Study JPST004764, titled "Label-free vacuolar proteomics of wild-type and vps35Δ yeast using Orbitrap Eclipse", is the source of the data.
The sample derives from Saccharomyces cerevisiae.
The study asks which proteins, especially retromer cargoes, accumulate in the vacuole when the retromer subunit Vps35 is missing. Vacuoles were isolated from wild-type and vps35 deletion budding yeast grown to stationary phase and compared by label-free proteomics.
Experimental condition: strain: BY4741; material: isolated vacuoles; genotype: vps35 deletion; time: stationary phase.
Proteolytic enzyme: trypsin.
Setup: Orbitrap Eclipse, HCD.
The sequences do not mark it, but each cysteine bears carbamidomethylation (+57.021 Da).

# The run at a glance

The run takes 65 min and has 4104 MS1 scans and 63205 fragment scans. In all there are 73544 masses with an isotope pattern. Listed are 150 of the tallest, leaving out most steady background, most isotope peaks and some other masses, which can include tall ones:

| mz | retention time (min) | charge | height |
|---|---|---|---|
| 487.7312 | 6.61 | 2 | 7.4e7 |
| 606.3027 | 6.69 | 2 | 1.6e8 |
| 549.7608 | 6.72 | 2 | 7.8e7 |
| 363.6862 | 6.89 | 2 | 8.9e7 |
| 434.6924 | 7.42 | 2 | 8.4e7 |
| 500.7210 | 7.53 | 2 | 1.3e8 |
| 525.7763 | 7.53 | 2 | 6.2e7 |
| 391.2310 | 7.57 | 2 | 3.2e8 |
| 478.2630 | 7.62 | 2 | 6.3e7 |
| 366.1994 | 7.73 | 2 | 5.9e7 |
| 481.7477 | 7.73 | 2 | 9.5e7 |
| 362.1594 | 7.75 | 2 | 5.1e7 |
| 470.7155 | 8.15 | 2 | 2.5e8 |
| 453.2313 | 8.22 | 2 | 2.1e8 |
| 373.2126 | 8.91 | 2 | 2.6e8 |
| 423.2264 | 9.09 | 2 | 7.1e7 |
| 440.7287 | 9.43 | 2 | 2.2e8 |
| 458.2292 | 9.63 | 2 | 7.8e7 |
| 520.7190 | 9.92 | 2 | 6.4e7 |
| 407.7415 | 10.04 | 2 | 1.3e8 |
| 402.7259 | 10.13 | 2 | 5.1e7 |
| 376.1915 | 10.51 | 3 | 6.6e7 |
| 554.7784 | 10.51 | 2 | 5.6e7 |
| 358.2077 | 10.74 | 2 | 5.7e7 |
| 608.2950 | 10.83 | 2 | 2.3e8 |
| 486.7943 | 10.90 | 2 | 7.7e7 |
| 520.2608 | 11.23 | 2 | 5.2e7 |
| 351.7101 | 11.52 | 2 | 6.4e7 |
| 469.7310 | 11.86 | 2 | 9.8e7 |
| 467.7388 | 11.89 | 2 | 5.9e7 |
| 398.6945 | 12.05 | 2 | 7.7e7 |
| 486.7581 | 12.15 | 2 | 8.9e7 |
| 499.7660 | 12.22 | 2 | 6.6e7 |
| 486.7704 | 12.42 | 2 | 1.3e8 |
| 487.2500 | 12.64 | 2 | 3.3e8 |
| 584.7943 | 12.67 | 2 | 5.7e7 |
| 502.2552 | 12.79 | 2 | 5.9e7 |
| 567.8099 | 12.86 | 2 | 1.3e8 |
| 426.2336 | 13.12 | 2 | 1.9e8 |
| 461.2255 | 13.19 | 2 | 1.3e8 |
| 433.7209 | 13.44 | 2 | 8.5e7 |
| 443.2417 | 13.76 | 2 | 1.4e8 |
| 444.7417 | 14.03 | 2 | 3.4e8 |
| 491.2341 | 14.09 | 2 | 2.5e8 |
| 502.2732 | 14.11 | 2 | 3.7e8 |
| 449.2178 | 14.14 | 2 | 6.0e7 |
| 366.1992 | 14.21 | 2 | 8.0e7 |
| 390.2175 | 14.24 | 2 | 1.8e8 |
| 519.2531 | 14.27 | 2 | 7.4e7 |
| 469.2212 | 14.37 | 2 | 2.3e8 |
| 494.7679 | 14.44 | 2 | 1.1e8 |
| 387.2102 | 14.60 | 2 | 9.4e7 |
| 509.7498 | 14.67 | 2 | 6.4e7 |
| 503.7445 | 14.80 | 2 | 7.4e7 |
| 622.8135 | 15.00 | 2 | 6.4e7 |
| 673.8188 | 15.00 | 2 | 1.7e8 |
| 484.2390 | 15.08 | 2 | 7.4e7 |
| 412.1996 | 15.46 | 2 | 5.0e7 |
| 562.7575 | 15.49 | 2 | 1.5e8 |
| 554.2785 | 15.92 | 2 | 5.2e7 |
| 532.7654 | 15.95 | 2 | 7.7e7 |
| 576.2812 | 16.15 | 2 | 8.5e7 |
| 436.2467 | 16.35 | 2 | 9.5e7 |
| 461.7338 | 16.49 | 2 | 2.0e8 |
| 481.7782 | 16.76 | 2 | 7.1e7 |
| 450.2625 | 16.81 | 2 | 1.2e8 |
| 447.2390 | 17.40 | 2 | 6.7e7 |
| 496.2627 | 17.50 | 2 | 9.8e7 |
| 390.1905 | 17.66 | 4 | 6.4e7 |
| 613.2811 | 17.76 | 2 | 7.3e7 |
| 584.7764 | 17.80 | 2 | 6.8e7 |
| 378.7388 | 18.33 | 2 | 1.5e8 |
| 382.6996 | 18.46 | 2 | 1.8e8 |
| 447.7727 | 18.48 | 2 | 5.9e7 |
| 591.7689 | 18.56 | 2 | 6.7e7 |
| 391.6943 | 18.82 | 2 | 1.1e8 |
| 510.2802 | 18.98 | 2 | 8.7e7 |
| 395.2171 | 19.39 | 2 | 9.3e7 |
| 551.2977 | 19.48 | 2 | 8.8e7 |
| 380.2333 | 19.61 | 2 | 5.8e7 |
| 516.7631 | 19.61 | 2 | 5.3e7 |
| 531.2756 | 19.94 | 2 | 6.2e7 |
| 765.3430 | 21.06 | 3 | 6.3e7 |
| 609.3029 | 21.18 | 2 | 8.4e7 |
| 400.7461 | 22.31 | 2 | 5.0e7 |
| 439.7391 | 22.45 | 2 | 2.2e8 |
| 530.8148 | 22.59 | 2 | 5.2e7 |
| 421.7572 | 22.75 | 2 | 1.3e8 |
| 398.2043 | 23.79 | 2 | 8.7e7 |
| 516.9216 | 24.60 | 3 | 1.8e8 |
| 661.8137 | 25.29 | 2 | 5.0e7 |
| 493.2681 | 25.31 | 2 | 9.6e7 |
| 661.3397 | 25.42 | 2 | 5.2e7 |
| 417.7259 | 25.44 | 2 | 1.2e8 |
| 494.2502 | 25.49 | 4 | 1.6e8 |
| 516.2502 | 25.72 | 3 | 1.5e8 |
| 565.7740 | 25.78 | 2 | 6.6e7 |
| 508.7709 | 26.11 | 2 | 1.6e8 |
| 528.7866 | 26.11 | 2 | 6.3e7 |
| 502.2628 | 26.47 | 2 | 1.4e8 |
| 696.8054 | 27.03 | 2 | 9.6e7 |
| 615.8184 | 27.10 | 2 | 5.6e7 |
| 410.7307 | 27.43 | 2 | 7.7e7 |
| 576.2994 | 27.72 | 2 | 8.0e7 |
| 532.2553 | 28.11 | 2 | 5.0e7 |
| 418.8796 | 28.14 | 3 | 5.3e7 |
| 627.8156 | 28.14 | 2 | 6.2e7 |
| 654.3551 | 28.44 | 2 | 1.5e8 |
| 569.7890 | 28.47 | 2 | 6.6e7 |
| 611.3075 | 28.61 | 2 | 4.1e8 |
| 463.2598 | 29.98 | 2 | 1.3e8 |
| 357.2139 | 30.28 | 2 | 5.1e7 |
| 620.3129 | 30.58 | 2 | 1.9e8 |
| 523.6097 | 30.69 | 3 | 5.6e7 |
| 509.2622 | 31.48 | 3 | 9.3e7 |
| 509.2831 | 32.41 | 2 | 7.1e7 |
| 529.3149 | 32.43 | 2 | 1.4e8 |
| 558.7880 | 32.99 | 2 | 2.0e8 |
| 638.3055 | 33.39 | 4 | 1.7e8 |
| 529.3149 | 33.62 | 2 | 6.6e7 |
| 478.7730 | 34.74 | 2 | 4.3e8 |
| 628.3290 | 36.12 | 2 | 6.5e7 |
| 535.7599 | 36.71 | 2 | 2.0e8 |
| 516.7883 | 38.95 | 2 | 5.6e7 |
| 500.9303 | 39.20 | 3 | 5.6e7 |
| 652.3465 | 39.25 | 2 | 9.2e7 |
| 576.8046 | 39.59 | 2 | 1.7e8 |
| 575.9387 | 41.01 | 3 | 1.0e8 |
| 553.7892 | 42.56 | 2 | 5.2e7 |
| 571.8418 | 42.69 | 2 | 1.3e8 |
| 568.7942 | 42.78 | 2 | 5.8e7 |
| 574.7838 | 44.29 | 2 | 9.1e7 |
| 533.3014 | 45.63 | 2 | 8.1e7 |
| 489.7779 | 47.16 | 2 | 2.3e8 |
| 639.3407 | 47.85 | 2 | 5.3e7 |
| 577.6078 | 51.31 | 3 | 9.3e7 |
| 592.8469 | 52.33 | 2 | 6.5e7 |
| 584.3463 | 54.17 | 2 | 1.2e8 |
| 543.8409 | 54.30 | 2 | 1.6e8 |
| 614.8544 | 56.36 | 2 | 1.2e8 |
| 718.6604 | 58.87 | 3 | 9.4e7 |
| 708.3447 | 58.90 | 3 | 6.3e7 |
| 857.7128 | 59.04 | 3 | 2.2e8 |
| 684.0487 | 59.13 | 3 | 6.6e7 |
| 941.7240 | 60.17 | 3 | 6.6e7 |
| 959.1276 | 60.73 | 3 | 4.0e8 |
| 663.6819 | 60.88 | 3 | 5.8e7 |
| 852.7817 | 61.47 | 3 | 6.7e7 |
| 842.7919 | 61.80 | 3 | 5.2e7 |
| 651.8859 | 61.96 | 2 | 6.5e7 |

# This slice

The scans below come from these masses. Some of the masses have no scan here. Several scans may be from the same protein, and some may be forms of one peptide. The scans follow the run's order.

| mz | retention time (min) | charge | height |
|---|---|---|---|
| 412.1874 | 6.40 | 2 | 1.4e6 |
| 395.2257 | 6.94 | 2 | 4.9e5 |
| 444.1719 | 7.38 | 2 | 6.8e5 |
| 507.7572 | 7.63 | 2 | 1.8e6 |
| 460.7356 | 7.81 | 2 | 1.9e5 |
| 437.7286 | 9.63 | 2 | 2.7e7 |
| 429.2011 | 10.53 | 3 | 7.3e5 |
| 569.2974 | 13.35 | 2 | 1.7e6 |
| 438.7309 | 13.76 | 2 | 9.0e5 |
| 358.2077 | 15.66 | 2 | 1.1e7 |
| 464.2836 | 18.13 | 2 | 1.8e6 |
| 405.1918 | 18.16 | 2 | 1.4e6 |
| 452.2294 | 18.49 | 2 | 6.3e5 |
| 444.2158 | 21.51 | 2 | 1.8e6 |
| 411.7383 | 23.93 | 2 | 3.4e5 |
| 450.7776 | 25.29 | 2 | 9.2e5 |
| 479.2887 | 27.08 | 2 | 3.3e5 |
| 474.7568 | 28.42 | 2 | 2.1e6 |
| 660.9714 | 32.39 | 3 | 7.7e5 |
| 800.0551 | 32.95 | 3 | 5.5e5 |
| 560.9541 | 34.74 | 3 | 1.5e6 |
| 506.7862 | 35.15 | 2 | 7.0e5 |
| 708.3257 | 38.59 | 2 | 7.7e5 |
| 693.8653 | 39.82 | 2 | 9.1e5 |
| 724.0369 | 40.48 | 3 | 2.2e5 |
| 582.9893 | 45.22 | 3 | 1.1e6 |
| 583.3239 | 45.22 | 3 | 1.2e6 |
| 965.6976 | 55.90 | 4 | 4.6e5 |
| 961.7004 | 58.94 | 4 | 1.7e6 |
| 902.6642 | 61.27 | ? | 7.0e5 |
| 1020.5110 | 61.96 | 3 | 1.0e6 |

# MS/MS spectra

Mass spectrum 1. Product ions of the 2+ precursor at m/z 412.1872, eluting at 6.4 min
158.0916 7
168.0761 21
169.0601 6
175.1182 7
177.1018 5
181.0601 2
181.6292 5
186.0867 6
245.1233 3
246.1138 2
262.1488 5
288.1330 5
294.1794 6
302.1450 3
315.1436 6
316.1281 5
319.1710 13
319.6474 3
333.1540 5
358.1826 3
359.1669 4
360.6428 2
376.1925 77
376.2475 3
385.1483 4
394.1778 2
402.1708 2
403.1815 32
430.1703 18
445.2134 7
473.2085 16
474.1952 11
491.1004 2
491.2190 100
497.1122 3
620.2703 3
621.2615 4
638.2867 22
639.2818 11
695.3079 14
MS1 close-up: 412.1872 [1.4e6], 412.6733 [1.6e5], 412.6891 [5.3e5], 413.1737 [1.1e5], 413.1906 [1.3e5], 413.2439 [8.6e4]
Ion assignments: 175.1182: y1; 262.1488: y2; 319.1710: y3; 376.1925: y4; 491.2190: y5; 246.1138: y5 2+; 638.2867: y6; 319.6474: y6 2+; 695.3079: y7; 186.0867: b2; 333.1540: b3; 245.1233: y2-NH3; 302.1450: y3-NH3; 358.1826: y4-H2O; 359.1669: y4-NH3; 473.2085: y5-H2O; 474.1952: y5-NH3; 620.2703: y6-H2O; 621.2615: y6-NH3; 168.0761: b2-H2O; 169.0601: b2-NH3; 315.1436: b3-H2O; 316.1281: b3-NH3; 430.1703: b4-H2O; 158.0916: a2; 403.1815: precursor-H2O 2+
Match: QGFN(+0.98)GGSR [confident]
From: Uncharacterized protein YNL208W (YNL208W, P40159)

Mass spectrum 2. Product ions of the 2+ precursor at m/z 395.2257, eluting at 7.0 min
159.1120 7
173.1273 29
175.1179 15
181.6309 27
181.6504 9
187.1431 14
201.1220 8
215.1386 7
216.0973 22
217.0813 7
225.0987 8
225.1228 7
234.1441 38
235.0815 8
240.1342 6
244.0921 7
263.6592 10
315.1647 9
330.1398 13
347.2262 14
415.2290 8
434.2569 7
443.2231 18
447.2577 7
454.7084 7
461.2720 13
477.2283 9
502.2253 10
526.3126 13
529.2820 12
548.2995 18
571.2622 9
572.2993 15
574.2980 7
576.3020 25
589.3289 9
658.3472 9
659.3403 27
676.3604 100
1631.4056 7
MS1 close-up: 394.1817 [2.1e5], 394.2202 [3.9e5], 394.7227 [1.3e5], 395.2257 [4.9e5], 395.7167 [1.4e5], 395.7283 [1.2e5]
Ion assignments: 234.1441: y2; 347.2262: y3; 461.2720: y4; 589.3289: y5; 676.3604: y6; 201.1220: b2; 443.2231: b4; 572.2993: y5-NH3; 658.3472: y6-H2O; 659.3403: y6-NH3; 173.1273: a2; 415.2290: a4; 216.0973: int SQ; 315.1647: int NLS; 330.1398: int SQN
Match: ISQNLSK [confident]
From: Protein PTI1 (PTI1, P39927)

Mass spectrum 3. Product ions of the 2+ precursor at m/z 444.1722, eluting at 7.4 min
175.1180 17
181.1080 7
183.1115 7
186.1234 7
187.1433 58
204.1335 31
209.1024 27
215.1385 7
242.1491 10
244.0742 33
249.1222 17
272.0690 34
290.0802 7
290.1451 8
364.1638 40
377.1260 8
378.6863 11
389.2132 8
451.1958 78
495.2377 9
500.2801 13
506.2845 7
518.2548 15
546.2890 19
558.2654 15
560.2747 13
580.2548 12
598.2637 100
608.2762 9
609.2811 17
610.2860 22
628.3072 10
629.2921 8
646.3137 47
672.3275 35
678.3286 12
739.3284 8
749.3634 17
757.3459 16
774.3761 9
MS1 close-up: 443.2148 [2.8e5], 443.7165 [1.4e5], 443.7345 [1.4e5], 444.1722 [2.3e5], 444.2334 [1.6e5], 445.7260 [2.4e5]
Ion assignments: 204.1335: y2; 364.1638: y3; 451.1958: y4; 598.2637: y5; 290.0802: b2; 186.1234: y2-H2O; 580.2548: y5-H2O; 272.0690: b2-H2O
Match: ECFSCGK [confident]
From: 1-phosphatidylinositol 3-phosphate 5-kinase FAB1 (FAB1, P34756)

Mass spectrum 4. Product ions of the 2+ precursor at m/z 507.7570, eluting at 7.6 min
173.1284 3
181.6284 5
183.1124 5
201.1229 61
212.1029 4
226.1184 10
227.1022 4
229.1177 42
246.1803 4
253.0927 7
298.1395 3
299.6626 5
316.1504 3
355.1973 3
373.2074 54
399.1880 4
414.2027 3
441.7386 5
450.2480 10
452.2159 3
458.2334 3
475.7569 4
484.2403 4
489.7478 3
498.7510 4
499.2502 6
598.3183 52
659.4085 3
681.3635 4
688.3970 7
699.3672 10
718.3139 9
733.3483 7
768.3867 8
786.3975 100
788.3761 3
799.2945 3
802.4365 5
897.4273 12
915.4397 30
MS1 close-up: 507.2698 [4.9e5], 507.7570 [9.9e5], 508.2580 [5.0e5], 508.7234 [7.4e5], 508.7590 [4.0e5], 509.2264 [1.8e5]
Ion assignments: 373.2074: y3; 598.3183: y5; 299.6626: y5 2+; 699.3672: y6; 786.3975: y7; 915.4397: y8; 229.1177: b2; 316.1504: b3; 355.1973: y3-H2O; 484.2403: y4-NH3; 768.3867: y7-H2O; 897.4273: y8-H2O; 298.1395: b3-H2O; 399.1880: b4-H2O; 201.1229: a2; 498.7510: precursor-H2O 2+; 226.1184: int PQ; 227.1022: int PE; 452.2159: int PQPE
Match: VESTPQPEK [confident]
From: 1-phosphatidylinositol 3-phosphate 5-kinase FAB1 (FAB1, P34756)

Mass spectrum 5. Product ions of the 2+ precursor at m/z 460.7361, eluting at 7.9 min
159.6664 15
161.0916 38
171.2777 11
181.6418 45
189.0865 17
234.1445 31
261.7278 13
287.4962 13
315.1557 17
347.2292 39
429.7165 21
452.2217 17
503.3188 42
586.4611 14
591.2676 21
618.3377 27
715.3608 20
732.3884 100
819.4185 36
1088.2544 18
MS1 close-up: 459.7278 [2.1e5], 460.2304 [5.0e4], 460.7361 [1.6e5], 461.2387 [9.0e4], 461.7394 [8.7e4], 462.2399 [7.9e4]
Ion assignments: 234.1445: y2; 347.2292: y3; 503.3188: y5; 732.3884: y7; 819.4185: y8; 189.0865: b2; 715.3608: y7-NH3; 161.0916: a2; 452.2217: precursor-NH3 2+
Match: TSNN(+0.98)GVLSK [confident]
From: 1-phosphatidylinositol 3-phosphate 5-kinase FAB1 (FAB1, P34756)

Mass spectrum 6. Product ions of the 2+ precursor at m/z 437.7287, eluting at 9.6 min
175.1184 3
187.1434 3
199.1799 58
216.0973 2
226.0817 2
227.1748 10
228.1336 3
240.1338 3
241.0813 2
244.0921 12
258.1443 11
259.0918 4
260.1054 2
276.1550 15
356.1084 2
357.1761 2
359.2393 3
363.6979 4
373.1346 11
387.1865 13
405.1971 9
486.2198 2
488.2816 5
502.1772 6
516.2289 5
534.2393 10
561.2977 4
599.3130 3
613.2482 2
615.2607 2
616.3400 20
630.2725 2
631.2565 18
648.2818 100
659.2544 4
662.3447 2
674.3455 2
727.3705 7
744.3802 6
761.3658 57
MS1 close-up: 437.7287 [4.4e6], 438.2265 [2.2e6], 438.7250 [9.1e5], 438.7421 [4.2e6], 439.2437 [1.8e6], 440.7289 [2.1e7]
Ion assignments: 276.1550: y2; 405.1971: y3; 534.2393: y4; 648.2818: y5; 761.3658: y6; 227.1748: b2; 258.1443: y2-H2O; 387.1865: y3-H2O; 516.2289: y4-H2O; 630.2725: y5-H2O; 631.2565: y5-NH3; 199.1799: a2; 216.0973: int NE-CO; 226.0817: int NE-H2O; 228.1336: int LN; 241.0813: int EE-H2O; 244.0921: int NE; 259.0918: int EE; 357.1761: int LNE; 373.1346: int NEE; 486.2198: int LNEE; 502.1772: int NEEE
Match: LLNEEEK [confident]
From: Putative Xaa-Pro aminopeptidase FRA1 (FRA1, Q07825)

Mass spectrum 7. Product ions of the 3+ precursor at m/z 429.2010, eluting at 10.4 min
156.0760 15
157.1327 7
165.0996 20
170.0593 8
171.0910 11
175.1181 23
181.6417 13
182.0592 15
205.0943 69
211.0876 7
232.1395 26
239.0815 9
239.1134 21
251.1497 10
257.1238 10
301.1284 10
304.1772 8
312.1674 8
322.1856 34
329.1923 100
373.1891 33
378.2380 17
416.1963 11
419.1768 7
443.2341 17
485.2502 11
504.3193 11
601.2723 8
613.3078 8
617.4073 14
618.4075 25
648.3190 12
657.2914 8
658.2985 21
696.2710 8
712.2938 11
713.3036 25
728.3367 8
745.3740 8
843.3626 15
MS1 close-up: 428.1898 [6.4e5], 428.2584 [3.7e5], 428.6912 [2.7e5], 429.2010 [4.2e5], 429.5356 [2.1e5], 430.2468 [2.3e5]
Ion assignments: 175.1181: y1; 232.1395: y2; 329.1923: y3; 165.0996: y3 2+; 443.2341: y4; 322.1856: b3; 485.2502: b4; 613.3078: b5; 728.3367: b6; 843.3626: b7; 312.1674: y3-NH3; 304.1772: b3-H2O; 157.1327: a2; 251.1497: int LH; 301.1284: int HY
Match: ALHYQDDNPGR [confident]
From: 1-phosphatidylinositol 3-phosphate 5-kinase FAB1 (FAB1, P34756)

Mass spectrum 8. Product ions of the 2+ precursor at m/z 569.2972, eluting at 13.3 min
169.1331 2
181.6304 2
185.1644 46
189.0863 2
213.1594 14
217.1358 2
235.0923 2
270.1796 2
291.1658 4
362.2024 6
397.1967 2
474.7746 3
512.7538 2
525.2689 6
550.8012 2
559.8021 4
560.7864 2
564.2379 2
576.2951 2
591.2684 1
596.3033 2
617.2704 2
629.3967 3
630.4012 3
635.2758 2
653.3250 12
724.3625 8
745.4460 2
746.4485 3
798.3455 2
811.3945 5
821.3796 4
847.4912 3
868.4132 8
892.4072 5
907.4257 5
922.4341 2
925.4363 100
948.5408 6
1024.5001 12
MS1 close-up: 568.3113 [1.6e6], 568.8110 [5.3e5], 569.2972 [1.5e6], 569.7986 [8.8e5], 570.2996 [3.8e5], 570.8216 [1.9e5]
Ion assignments: 291.1658: y3; 362.2024: y4; 525.2689: y5; 596.3033: y6; 653.3250: y7; 724.3625: y8; 811.3945: y9; 868.4132: y10; 925.4363: y11; 1024.5001: y12; 512.7538: y12 2+; 213.1594: b2; 270.1796: b3; 397.1967: y9-H2O 2+; 907.4257: y11-H2O; 185.1644: a2; 560.7864: precursor-NH3 2+
Match: IVGGSAGAYAGSK [confident]
From: Uncharacterized protein YNL208W (YNL208W, P40159)

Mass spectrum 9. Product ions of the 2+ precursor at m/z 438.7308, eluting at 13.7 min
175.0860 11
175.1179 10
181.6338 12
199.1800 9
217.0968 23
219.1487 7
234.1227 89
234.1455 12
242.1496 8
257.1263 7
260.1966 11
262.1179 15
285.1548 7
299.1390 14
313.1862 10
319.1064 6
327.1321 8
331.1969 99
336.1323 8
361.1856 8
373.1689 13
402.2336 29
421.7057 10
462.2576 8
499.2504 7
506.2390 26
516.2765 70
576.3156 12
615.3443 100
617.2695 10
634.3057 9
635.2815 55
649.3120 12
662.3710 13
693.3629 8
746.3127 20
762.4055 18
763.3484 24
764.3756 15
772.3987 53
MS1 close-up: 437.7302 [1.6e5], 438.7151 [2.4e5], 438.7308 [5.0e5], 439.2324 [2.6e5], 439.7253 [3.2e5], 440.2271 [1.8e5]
Ion assignments: 234.1455: y2; 331.1969: y3; 402.2336: y4; 516.2765: y5; 615.3443: y6; 762.4055: y7; 262.1179: b2; 361.1856: b3; 313.1862: y3-H2O; 499.2504: y5-NH3; 234.1227: a2; 285.1548: int VNA
Match: NFVNAPSK [confident]
From: ATF/CREB activator 2 (CST6, P40535)

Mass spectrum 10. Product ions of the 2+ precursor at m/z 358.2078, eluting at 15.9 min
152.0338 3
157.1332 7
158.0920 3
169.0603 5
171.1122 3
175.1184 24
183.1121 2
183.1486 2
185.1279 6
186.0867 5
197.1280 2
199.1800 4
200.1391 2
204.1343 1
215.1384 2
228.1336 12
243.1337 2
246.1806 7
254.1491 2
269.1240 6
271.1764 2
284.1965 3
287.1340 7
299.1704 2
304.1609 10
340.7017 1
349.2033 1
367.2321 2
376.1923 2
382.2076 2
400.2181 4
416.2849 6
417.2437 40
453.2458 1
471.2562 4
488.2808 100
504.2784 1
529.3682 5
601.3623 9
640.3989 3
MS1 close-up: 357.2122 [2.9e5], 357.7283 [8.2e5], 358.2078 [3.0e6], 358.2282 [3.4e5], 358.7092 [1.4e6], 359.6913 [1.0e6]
Ion assignments: 175.1184: y1; 304.1609: y2; 417.2437: y3; 488.2808: y4; 601.3623: y5; 228.1336: b3; 299.1704: b4; 158.0920: y1-NH3; 287.1340: y2-NH3; 400.2181: y3-NH3; 471.2562: y4-NH3; 200.1391: a3; 271.1764: a4; 349.2033: precursor-H2O 2+; 157.1332: int LA-CO; 171.1122: int GL; 185.1279: int LA; 215.1384: int LE-CO; 243.1337: int LE
Match: GGLALER [confident]
From: Putative Xaa-Pro aminopeptidase FRA1 (FRA1, Q07825)

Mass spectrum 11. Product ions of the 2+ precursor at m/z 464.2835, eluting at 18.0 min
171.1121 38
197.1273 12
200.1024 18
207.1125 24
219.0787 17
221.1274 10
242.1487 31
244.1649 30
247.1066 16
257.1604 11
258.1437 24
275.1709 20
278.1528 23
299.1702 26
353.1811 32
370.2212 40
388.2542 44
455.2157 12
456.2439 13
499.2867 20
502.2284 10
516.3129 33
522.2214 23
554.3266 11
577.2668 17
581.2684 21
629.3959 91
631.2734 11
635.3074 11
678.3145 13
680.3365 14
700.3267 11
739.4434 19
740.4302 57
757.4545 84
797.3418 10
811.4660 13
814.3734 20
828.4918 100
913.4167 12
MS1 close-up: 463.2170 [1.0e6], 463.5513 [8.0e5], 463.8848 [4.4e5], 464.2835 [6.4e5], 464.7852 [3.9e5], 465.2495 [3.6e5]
Ion assignments: 275.1709: y2; 388.2542: y3; 516.3129: y4; 629.3959: y5; 757.4545: y6; 828.4918: y7; 171.1121: b2; 299.1702: b3; 257.1604: y2-H2O; 258.1437: y2-NH3; 499.2867: y4-NH3; 740.4302: y6-NH3; 811.4660: y7-NH3; 200.1024: int AQ; 242.1487: int QL
Match: VAQLQLQK [confident]
From: ATF/CREB activator 2 (CST6, P40535)

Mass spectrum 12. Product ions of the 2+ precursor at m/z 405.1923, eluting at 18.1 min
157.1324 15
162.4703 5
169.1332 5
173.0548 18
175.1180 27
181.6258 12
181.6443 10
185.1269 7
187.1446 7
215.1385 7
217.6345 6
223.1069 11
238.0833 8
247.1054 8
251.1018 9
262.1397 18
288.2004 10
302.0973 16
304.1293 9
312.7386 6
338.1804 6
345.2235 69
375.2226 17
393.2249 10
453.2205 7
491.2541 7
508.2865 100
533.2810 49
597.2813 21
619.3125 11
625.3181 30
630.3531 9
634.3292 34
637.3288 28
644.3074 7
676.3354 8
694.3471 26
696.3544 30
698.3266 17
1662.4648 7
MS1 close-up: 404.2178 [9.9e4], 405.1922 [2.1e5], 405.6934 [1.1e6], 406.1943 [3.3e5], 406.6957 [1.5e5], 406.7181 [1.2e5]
Ion assignments: 175.1180: y1; 288.2004: y2; 345.2235: y3; 508.2865: y4; 637.3288: y5; 694.3471: y6; 173.0548: b2; 302.0973: b3; 491.2541: y4-NH3; 619.3125: y5-H2O; 676.3354: y6-H2O
Match: DGEYGIR [confident]
From: Putative Xaa-Pro aminopeptidase FRA1 (FRA1, Q07825)

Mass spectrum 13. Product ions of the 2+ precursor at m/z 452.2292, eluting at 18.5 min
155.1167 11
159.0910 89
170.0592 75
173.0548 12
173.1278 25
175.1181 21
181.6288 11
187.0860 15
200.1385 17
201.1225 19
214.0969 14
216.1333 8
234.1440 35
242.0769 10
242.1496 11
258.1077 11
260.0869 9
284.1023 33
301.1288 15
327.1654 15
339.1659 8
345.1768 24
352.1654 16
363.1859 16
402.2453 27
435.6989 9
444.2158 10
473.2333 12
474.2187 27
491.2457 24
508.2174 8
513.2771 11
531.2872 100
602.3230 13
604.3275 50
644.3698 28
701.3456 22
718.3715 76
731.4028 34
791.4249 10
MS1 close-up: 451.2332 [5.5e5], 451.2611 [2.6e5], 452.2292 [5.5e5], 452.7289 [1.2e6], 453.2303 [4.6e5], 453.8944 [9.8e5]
Ion assignments: 175.1181: y1; 402.2453: y3; 531.2872: y4; 644.3698: y5; 731.4028: y6; 173.0548: b2; 260.0869: b3; 513.2771: y4-H2O; 242.0769: b3-H2O
Match: GDSLENLR [confident]
From: 1-phosphatidylinositol 3-phosphate 5-kinase FAB1 (FAB1, P34756)
Further peaks fit a co-eluting peptide: WNLQESK [z=2] - 234.1440: y2; 301.1288: b2; 363.1859: y3; 491.2457: y4; 604.3275: y5; 718.3715: y6

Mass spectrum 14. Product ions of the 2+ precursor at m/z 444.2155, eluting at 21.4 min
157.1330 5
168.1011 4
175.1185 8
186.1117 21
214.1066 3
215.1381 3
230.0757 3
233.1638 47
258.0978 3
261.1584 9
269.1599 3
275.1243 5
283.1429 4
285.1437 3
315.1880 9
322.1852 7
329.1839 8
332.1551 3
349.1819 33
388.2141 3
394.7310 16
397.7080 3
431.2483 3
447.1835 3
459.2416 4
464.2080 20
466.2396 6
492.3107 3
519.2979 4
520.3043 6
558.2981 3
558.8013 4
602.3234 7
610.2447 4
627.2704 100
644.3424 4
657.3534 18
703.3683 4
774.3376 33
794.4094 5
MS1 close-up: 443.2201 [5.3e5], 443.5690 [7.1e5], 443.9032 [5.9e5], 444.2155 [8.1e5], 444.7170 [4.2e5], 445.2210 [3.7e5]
Ion assignments: 175.1185: y1; 349.1819: y3; 464.2080: y4; 627.2704: y5; 774.3376: y6; 261.1584: b2; 332.1551: y3-NH3; 447.1835: y4-NH3; 610.2447: y5-NH3; 233.1638: a2
Match: LFYDSSR [confident]
From: 1-phosphatidylinositol 3-phosphate 5-kinase FAB1 (FAB1, P34756)

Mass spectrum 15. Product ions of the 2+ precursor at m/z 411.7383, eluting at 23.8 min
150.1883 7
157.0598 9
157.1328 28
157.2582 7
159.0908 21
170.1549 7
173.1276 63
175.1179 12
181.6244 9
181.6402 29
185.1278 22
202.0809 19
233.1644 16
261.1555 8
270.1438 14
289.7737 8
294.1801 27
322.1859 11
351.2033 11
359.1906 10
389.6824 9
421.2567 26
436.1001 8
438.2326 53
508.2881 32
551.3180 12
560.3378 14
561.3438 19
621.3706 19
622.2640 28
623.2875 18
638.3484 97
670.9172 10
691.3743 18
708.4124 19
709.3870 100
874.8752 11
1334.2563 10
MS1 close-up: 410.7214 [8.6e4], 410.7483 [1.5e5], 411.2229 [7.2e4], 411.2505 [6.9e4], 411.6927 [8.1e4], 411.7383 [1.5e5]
Ion assignments: 294.1801: y2; 351.2033: y3; 438.2326: y4; 551.3180: y5; 638.3484: y6; 709.3870: y7; 185.1278: b2; 691.3743: y7-H2O; 157.1328: a2; 359.1906: int ASIS
Match: IASISGFK [confident]
From: 1-phosphatidylinositol 3-phosphate 5-kinase FAB1 (FAB1, P34756)

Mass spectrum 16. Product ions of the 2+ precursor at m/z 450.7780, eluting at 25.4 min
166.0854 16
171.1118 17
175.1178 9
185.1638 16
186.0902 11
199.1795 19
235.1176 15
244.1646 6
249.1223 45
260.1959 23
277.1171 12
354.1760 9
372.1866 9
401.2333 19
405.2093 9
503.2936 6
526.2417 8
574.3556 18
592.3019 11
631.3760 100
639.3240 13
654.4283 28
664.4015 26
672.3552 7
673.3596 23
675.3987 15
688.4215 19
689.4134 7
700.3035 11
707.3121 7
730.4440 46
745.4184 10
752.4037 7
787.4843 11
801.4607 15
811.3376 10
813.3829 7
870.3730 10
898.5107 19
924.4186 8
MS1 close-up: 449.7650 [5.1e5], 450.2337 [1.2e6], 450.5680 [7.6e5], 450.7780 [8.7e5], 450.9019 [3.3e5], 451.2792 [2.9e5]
Ion assignments: 260.1959: y2; 574.3556: y6; 631.3760: y7; 730.4440: y8; 171.1118: b2
Match: GLVGGASVIK [fairly confident]
From: 1-phosphatidylinositol 3-phosphate 5-kinase FAB1 (FAB1, P34756)

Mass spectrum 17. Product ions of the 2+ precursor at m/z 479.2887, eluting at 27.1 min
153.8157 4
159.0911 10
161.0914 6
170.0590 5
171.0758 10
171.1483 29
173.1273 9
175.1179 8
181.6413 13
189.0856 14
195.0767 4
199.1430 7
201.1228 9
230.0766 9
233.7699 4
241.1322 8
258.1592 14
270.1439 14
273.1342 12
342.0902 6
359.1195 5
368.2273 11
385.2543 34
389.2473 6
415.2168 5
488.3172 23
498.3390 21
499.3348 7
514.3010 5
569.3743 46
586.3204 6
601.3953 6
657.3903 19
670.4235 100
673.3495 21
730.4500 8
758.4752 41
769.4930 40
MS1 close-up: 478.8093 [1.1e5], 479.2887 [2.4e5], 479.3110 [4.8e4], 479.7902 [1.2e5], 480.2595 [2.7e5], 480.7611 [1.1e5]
Ion assignments: 175.1179: y1; 385.2543: y3; 498.3390: y4; 569.3743: y5; 670.4235: y6; 769.4930: y7; 189.0856: b2; 368.2273: y3-NH3; 171.0758: b2-H2O; 270.1439: b3-H2O; 161.0914: a2; 173.1273: int TV-CO; 201.1228: int TV
Match: STVTAIPIR [confident]
From: 1-phosphatidylinositol 3-phosphate 5-kinase FAB1 (FAB1, P34756)

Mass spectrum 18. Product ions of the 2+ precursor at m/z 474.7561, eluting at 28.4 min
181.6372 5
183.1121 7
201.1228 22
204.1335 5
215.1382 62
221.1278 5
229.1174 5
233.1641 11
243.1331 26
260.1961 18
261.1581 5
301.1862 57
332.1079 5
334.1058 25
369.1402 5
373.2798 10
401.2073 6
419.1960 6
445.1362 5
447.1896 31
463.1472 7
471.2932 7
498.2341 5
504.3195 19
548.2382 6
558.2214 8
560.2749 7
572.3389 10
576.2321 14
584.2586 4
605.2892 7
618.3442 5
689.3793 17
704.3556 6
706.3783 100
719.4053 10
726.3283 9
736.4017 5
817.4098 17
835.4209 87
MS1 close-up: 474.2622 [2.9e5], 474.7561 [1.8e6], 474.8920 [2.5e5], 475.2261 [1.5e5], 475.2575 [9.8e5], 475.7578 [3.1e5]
Ion assignments: 260.1961: y2; 373.2798: y3; 504.3195: y4; 706.3783: y6; 835.4209: y7; 243.1331: b2; 576.2321: b5; 817.4098: y7-H2O; 558.2214: b5-H2O; 215.1382: a2; 548.2382: a5; 332.1079: int ESD; 334.1058: int SDM; 447.1896: int SDML; 463.1472: int ESDM
Match: IESDMLIK [confident]
From: Putative Xaa-Pro aminopeptidase FRA1 (FRA1, Q07825)

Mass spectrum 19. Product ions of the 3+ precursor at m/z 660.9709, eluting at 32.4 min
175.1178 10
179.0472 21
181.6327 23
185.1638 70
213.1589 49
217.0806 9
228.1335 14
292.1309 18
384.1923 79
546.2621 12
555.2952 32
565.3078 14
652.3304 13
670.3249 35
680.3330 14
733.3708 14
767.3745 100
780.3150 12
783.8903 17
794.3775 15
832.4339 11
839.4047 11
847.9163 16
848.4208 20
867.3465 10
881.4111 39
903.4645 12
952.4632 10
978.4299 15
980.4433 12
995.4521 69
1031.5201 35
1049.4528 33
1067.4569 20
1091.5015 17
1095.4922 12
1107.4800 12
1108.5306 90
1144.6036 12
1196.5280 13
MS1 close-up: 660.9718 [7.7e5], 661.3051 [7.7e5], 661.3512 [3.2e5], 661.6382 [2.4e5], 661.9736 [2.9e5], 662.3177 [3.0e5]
Ion assignments: 175.1178: y1; 555.2952: y5; 670.3249: y6; 767.3745: y7; 384.1923: y7 2+; 217.0806: b2; 780.3150: b7; 867.3465: b8; 1067.4569: b10; 1049.4528: b10-H2O; 1196.5280: b11-H2O
Match: (+42.01)-SSEEPHASISFPDGSHVR [confident]
From: 1-phosphatidylinositol 3-phosphate 5-kinase FAB1 (FAB1, P34756)
Further peaks fit a co-eluting peptide: VILNSNDYNLR [z=2] - 213.1589: b2; 565.3078: y4; 680.3330: y5; 794.3775: y6; 881.4111: y7; 995.4521: y8; 1108.5306: y9

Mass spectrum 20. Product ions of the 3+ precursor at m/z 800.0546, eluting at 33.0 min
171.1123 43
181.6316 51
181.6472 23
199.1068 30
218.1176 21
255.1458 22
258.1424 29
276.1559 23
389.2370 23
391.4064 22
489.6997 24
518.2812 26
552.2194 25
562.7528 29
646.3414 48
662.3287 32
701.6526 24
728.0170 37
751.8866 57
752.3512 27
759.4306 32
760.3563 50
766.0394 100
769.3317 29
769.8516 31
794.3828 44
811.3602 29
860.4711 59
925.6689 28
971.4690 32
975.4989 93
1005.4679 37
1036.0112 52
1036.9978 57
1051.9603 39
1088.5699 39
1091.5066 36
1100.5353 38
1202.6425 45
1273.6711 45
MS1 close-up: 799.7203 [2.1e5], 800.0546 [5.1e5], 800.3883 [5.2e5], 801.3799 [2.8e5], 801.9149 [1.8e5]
Ion assignments: 276.1559: y2; 389.2370: y3; 518.2812: y4; 646.3414: y5; 759.4306: y6; 860.4711: y7; 975.4989: y8; 1088.5699: y9; 1202.6425: y10; 1273.6711: y11; 971.4690: y17 2+; 1036.0112: y18 2+; 766.0394: y20 3+; 199.1068: b2; 562.7528: b10 2+; 258.1424: y2-H2O; 1091.5066: y19-NH3 2+; 760.3563: b14-H2O 2+; 811.3602: b15-NH3 2+; 171.1123: a2
Match: TPQESQTHSQANLDTLQELEK selected as M+1 [confident]
From: 1-phosphatidylinositol 3-phosphate 5-kinase FAB1 (FAB1, P34756)

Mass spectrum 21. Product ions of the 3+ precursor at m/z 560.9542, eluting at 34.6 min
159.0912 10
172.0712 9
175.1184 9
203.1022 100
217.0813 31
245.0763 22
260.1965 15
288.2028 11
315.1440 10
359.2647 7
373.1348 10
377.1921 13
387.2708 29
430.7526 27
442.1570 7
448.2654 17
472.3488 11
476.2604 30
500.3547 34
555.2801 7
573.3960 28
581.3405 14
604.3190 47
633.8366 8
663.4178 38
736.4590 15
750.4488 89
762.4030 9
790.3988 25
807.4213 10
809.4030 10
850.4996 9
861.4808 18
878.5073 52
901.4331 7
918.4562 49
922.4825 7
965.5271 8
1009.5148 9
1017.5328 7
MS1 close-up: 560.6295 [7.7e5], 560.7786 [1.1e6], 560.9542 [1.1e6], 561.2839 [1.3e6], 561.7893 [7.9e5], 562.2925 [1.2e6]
Ion assignments: 260.1965: y2; 359.2647: y3; 472.3488: y4; 573.3960: y5; 736.4590: y6; 850.4996: y7; 965.5271: y8; 555.2801: precursor-NH3 3+
Match: PTKEEMDNYTLVLK [fairly confident]
From: Putative Xaa-Pro aminopeptidase FRA1 (FRA1, Q07825)

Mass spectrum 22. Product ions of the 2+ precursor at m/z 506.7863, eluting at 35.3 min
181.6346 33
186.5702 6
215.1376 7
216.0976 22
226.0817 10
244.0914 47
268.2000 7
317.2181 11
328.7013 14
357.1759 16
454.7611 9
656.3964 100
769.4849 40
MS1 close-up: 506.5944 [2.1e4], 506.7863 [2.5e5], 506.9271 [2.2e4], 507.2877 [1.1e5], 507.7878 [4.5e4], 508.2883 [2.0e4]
Ion assignments: 317.2181: y3; 656.3964: y6; 328.7013: y6 2+; 769.4849: y7; 244.0914: b2; 357.1759: b3; 226.0817: b2-H2O; 216.0976: a2
Match: NELPLEGLK [fairly confident]
From: 1-phosphatidylinositol 3-phosphate 5-kinase FAB1 (FAB1, P34756)

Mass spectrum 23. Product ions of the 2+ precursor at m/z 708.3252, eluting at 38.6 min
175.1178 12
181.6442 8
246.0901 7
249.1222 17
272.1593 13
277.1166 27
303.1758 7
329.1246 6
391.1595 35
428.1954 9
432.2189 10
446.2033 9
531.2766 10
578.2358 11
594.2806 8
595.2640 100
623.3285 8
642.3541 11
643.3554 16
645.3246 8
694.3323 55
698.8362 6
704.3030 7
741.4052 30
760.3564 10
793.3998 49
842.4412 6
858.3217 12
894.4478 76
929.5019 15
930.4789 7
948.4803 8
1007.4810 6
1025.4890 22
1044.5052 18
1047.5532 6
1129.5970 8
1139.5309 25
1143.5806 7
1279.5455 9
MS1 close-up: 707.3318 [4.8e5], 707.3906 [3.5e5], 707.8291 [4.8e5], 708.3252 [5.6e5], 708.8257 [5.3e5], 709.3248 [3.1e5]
Ion assignments: 175.1178: y1; 595.2640: y4; 694.3323: y5; 793.3998: y6; 894.4478: y7; 1025.4890: y8; 1139.5309: y9; 277.1166: b2; 391.1595: b3; 578.2358: y4-NH3; 1007.4810: y8-H2O; 704.3030: b6-H2O; 249.1222: a2; 246.0901: int NM; 446.2033: int NMTV
Match: FENMTVVPYCR [confident]
From: Putative Xaa-Pro aminopeptidase FRA1 (FRA1, Q07825)

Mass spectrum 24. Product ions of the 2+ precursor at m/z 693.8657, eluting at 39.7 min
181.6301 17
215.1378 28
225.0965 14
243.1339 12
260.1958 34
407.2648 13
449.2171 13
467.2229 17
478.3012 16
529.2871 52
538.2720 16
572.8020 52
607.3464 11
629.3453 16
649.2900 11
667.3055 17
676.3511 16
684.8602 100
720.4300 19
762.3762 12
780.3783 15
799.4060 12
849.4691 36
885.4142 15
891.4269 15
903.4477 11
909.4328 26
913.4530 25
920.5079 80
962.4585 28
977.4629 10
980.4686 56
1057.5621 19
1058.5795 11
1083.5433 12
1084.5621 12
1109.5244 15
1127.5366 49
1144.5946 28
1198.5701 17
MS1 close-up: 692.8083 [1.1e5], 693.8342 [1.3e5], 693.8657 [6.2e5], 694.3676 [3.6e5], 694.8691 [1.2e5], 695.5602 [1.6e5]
Ion assignments: 260.1958: y2; 407.2648: y3; 478.3012: y4; 607.3464: y5; 720.4300: y6; 849.4691: y7; 920.5079: y8; 1057.5621: y9; 529.2871: y9 2+; 1144.5946: y10; 572.8020: y10 2+; 629.3453: y11 2+; 243.1339: b2; 467.2229: b4; 667.3055: b6; 780.3783: b7; 909.4328: b8; 980.4686: b9; 1127.5366: b10; 449.2171: b4-H2O; 649.2900: b6-H2O; 762.3762: b7-H2O; 891.4269: b8-H2O; 962.4585: b9-H2O; 1109.5244: b10-H2O; 215.1378: a2; 684.8602: precursor-H2O 2+; 225.0965: int SH
Match: ELSHAELEAFIK [confident]
From: 1-phosphatidylinositol 3-phosphate 5-kinase FAB1 (FAB1, P34756)

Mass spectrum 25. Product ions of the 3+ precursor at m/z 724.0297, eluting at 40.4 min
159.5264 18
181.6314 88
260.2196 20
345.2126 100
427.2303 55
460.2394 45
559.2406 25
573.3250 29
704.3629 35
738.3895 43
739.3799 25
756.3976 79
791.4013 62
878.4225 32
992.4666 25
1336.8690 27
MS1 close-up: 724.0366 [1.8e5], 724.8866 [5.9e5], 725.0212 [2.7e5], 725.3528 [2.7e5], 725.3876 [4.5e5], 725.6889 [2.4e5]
Ion assignments: 345.2126: y3; 460.2394: y4; 573.3250: y5; 704.3629: y6; 791.4013: y7; 878.4225: y8; 992.4666: y9; 756.3976: b7; 427.2303: b8 2+; 738.3895: b7-H2O
Match: AAIIHYSPPVENSSMIDPTK [fairly confident]
From: Putative Xaa-Pro aminopeptidase FRA1 (FRA1, Q07825)

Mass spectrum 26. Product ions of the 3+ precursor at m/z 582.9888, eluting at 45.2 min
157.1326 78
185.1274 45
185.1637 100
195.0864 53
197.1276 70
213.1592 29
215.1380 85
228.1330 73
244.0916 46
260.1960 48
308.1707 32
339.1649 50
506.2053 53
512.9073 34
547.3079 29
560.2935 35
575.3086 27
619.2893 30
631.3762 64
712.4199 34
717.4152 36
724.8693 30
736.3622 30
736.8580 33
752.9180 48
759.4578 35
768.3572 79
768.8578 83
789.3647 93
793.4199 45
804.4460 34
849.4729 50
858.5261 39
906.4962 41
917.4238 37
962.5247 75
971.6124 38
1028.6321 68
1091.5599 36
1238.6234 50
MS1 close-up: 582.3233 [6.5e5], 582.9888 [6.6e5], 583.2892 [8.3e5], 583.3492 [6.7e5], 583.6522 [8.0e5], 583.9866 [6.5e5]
Ion assignments: 260.1960: y2; 712.4199: y6; 849.4729: y7; 631.3762: y11 2+; 752.9180: y13 2+; 339.1649: b3-H2O; 215.1380: a2
Match: ELNEVSLLHMHALLK [fairly confident]
From: 1-phosphatidylinositol 3-phosphate 5-kinase FAB1 (FAB1, P34756)

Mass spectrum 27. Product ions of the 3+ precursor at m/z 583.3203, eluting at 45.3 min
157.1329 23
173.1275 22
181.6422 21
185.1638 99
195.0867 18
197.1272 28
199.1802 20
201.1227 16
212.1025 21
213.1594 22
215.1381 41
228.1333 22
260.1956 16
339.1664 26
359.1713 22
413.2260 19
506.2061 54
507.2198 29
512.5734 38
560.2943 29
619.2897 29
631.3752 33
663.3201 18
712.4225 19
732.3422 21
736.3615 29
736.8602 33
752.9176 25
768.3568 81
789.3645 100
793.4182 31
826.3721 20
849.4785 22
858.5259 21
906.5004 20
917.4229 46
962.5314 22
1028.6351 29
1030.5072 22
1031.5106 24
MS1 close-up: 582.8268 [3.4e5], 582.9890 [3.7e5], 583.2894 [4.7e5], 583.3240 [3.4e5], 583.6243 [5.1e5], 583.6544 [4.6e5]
Ion assignments: 260.1956: y2; 712.4225: y6; 849.4785: y7; 631.3752: y11 2+; 752.9176: y13 2+; 339.1664: b3-H2O; 215.1381: a2
Match: ELNEVSLLHMHALLK selected as M+1 [tentative]
From: 1-phosphatidylinositol 3-phosphate 5-kinase FAB1 (FAB1, P34756), if the peptide is right

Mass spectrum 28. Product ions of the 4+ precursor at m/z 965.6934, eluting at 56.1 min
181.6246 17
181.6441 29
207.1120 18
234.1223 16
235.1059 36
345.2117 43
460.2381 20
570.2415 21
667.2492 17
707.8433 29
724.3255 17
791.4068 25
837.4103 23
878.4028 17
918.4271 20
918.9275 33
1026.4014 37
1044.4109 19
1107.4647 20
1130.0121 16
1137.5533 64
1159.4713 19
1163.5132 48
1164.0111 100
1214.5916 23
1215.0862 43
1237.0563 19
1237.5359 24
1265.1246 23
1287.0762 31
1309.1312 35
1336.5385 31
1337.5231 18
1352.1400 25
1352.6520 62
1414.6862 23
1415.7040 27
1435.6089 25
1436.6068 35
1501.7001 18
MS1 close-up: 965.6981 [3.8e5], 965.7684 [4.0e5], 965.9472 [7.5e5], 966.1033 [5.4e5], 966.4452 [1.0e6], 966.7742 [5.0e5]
Against scan 25, this peptide measures about 1689.68 Da heavier. The peaks in common include that scan's y3, y4 and y7.
Ion assignments: 345.2117: y3; 460.2381: y4; 791.4068: y7; 1414.6862: y13; 707.8433: y13 2+; 1501.7001: y14; 1214.5916: y23 2+; 1265.1246: y24 2+; 1352.1400: y26 2+; 667.2492: b6; 1044.4109: b9; 1026.4014: b9-H2O; 234.1223: a2; 1215.0862: y23 2+ 13C; 1352.6520: y26 2+ 13C
Match: NFM(+15.99)GNSFETISSTGSNAAIIHYSPPVENSSMIDPTK [fairly confident]
From: Putative Xaa-Pro aminopeptidase FRA1 (FRA1, Q07825)

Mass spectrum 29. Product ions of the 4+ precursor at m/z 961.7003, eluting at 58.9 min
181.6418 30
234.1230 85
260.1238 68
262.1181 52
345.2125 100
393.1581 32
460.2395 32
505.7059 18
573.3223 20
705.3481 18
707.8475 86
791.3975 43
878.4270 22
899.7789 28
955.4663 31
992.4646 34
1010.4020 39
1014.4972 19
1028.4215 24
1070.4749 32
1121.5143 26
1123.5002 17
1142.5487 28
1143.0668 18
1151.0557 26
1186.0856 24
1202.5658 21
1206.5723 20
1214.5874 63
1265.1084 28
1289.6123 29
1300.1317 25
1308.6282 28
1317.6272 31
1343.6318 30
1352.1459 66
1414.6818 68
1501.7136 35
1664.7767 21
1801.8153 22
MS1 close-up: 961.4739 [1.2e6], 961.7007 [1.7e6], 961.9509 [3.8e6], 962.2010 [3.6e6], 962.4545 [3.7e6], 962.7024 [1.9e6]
Relative to scan 28, this peptide measures about 15.97 Da lighter. Shared peaks include scan 28's y4, y7, y13, y13 2+, y14, y23 2+, y24 2+ and y26 2+. Shifted by that mass: scan 28's b9 to 1028.4215.
Ion assignments: 345.2125: y3; 460.2395: y4; 573.3223: y5; 791.3975: y7; 878.4270: y8; 992.4646: y9; 1121.5143: y10; 1317.6272: y12; 1414.6818: y13; 707.8475: y13 2+; 1501.7136: y14; 1664.7767: y15; 1801.8153: y16; 1014.4972: y18 2+; 1142.5487: y21 2+; 1186.0856: y22 2+; 1214.5874: y23 2+; 1265.1084: y24 2+; 1308.6282: y25 2+; 1352.1459: y26 2+; 262.1181: b2; 393.1581: b3; 1028.4215: b9; 1202.5658: y11-H2O; 1300.1317: y25-NH3 2+; 1343.6318: y26-NH3 2+; 1010.4020: b9-H2O; 1123.5002: b10-H2O; 234.1230: a2
Match: NFMGNSFETISSTGSNAAIIHYSPPVENSSMIDPTK [confident]
From: Putative Xaa-Pro aminopeptidase FRA1 (FRA1, Q07825)

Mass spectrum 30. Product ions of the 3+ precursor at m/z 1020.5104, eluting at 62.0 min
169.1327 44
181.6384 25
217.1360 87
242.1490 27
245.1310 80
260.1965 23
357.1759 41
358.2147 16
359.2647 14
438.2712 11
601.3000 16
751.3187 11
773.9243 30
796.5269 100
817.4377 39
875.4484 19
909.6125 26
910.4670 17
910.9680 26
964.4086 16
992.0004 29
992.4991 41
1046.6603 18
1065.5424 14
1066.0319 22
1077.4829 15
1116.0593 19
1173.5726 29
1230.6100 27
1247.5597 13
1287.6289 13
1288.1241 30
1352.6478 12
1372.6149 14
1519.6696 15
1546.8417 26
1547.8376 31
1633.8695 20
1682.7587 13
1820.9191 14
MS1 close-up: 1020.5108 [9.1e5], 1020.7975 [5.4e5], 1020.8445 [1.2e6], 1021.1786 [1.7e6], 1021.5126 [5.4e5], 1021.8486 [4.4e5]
Ion assignments: 260.1965: y2; 359.2647: y3; 796.5269: y7; 909.6125: y8; 1046.6603: y9; 1546.8417: y13; 773.9243: y13 2+; 1633.8695: y14; 817.4377: y14 2+; 910.4670: y16 2+; 992.0004: y17 2+; 1065.5424: y18 2+; 1116.0593: y19 2+; 1173.5726: y20 2+; 1287.6289: y22 2+; 245.1310: b2; 358.2147: b3; 601.3000: b5; 217.1360: a2; 242.1490: int LQ; 357.1759: int LQD; 438.2712: int LPLN; 751.3187: int PCDQHL; 910.9680: y16 2+ 13C; 992.4991: y17 2+ 13C; 1288.1241: y22 2+ 13C; 1547.8376: y13 13C
Match: LMLQDLDTFYADSPCDQHLPLNLVIK [confident]
From: 1-phosphatidylinositol 3-phosphate 5-kinase FAB1 (FAB1, P34756)

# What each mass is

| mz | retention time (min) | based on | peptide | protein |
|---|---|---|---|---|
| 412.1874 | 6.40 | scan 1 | QGFN(+0.98)GGSR | YNL208W |
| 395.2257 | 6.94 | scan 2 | ISQNLSK | PTI1 |
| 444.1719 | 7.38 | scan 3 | ECFSCGK | FAB1 |
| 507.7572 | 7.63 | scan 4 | VESTPQPEK | FAB1 |
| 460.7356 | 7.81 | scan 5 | TSNN(+0.98)GVLSK | FAB1 |
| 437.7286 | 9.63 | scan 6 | LLNEEEK | FRA1 |
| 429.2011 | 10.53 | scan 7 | ALHYQDDNPGR | FAB1 |
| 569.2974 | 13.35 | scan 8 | IVGGSAGAYAGSK | YNL208W |
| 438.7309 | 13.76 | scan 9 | NFVNAPSK | CST6 |
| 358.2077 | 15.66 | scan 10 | GGLALER | FRA1 |
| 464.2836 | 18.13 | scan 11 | VAQLQLQK | CST6 |
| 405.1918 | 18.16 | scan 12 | DGEYGIR | FRA1 |
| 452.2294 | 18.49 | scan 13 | GDSLENLR | FAB1 |
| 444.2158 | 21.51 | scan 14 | LFYDSSR | FAB1 |
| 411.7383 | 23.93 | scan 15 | IASISGFK | FAB1 |
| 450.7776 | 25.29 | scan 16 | GLVGGASVIK | FAB1 |
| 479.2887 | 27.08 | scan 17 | STVTAIPIR | FAB1 |
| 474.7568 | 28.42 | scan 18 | IESDMLIK | FRA1 |
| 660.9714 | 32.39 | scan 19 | (+42.01)-SSEEPHASISFPDGSHVR | FAB1 |
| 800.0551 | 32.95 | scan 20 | TPQESQTHSQANLDTLQELEK selected as M+1 | FAB1 |
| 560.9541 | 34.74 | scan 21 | PTKEEMDNYTLVLK | FRA1 |
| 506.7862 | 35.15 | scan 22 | NELPLEGLK | FAB1 |
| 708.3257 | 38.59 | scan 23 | FENMTVVPYCR | FRA1 |
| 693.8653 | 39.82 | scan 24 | ELSHAELEAFIK | FAB1 |
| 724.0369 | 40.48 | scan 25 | AAIIHYSPPVENSSMIDPTK | FRA1 |
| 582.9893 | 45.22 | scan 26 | ELNEVSLLHMHALLK | FAB1 |
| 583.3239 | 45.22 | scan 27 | ELNEVSLLHMHALLK selected as M+1 (uncertain) | FAB1, if the peptide is right |
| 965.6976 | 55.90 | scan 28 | NFM(+15.99)GNSFETISSTGSNAAIIHYSPPVENSSMIDPTK | FRA1 |
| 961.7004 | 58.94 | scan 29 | NFMGNSFETISSTGSNAAIIHYSPPVENSSMIDPTK | FRA1 |
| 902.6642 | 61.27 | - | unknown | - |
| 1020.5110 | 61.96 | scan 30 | LMLQDLDTFYADSPCDQHLPLNLVIK | FAB1 |

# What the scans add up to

- Scans 1 and 8: 2 peptides of Uncharacterized protein YNL208W (YNL208W, P40159). These scans cover residues 49-61 and 191-198 of its 199 residues.
- Scans 3, 4, 5, 7, 13, 14, 15, 16, 17, 19, 20, 22, 24, 26 and 30: 15 peptides of 1-phosphatidylinositol 3-phosphate 5-kinase FAB1 (FAB1, P34756). These scans cover residues 2-19, 161-169, 226-234, 245-251, 421-431, 772-779, 787-801, 1022-1029, 1435-1460, 1498-1504, 1526-1534, 1815-1823, 1963-1983, 2060-2071 and 2235-2244 of its 2278 residues. Scan 27 may belong here too.
- Scans 6, 10, 12, 18, 21, 23, 25, 28 and 29: 8 peptides of Putative Xaa-Pro aminopeptidase FRA1 (FRA1, Q07825). These scans cover residues 511-546, 572-592, 666-680, 691-701 and 708-714 of its 749 residues.
- Scans 9 and 11: 2 peptides of ATF/CREB activator 2 (CST6, P40535). These scans cover residues 354-361 and 448-455 of its 587 residues.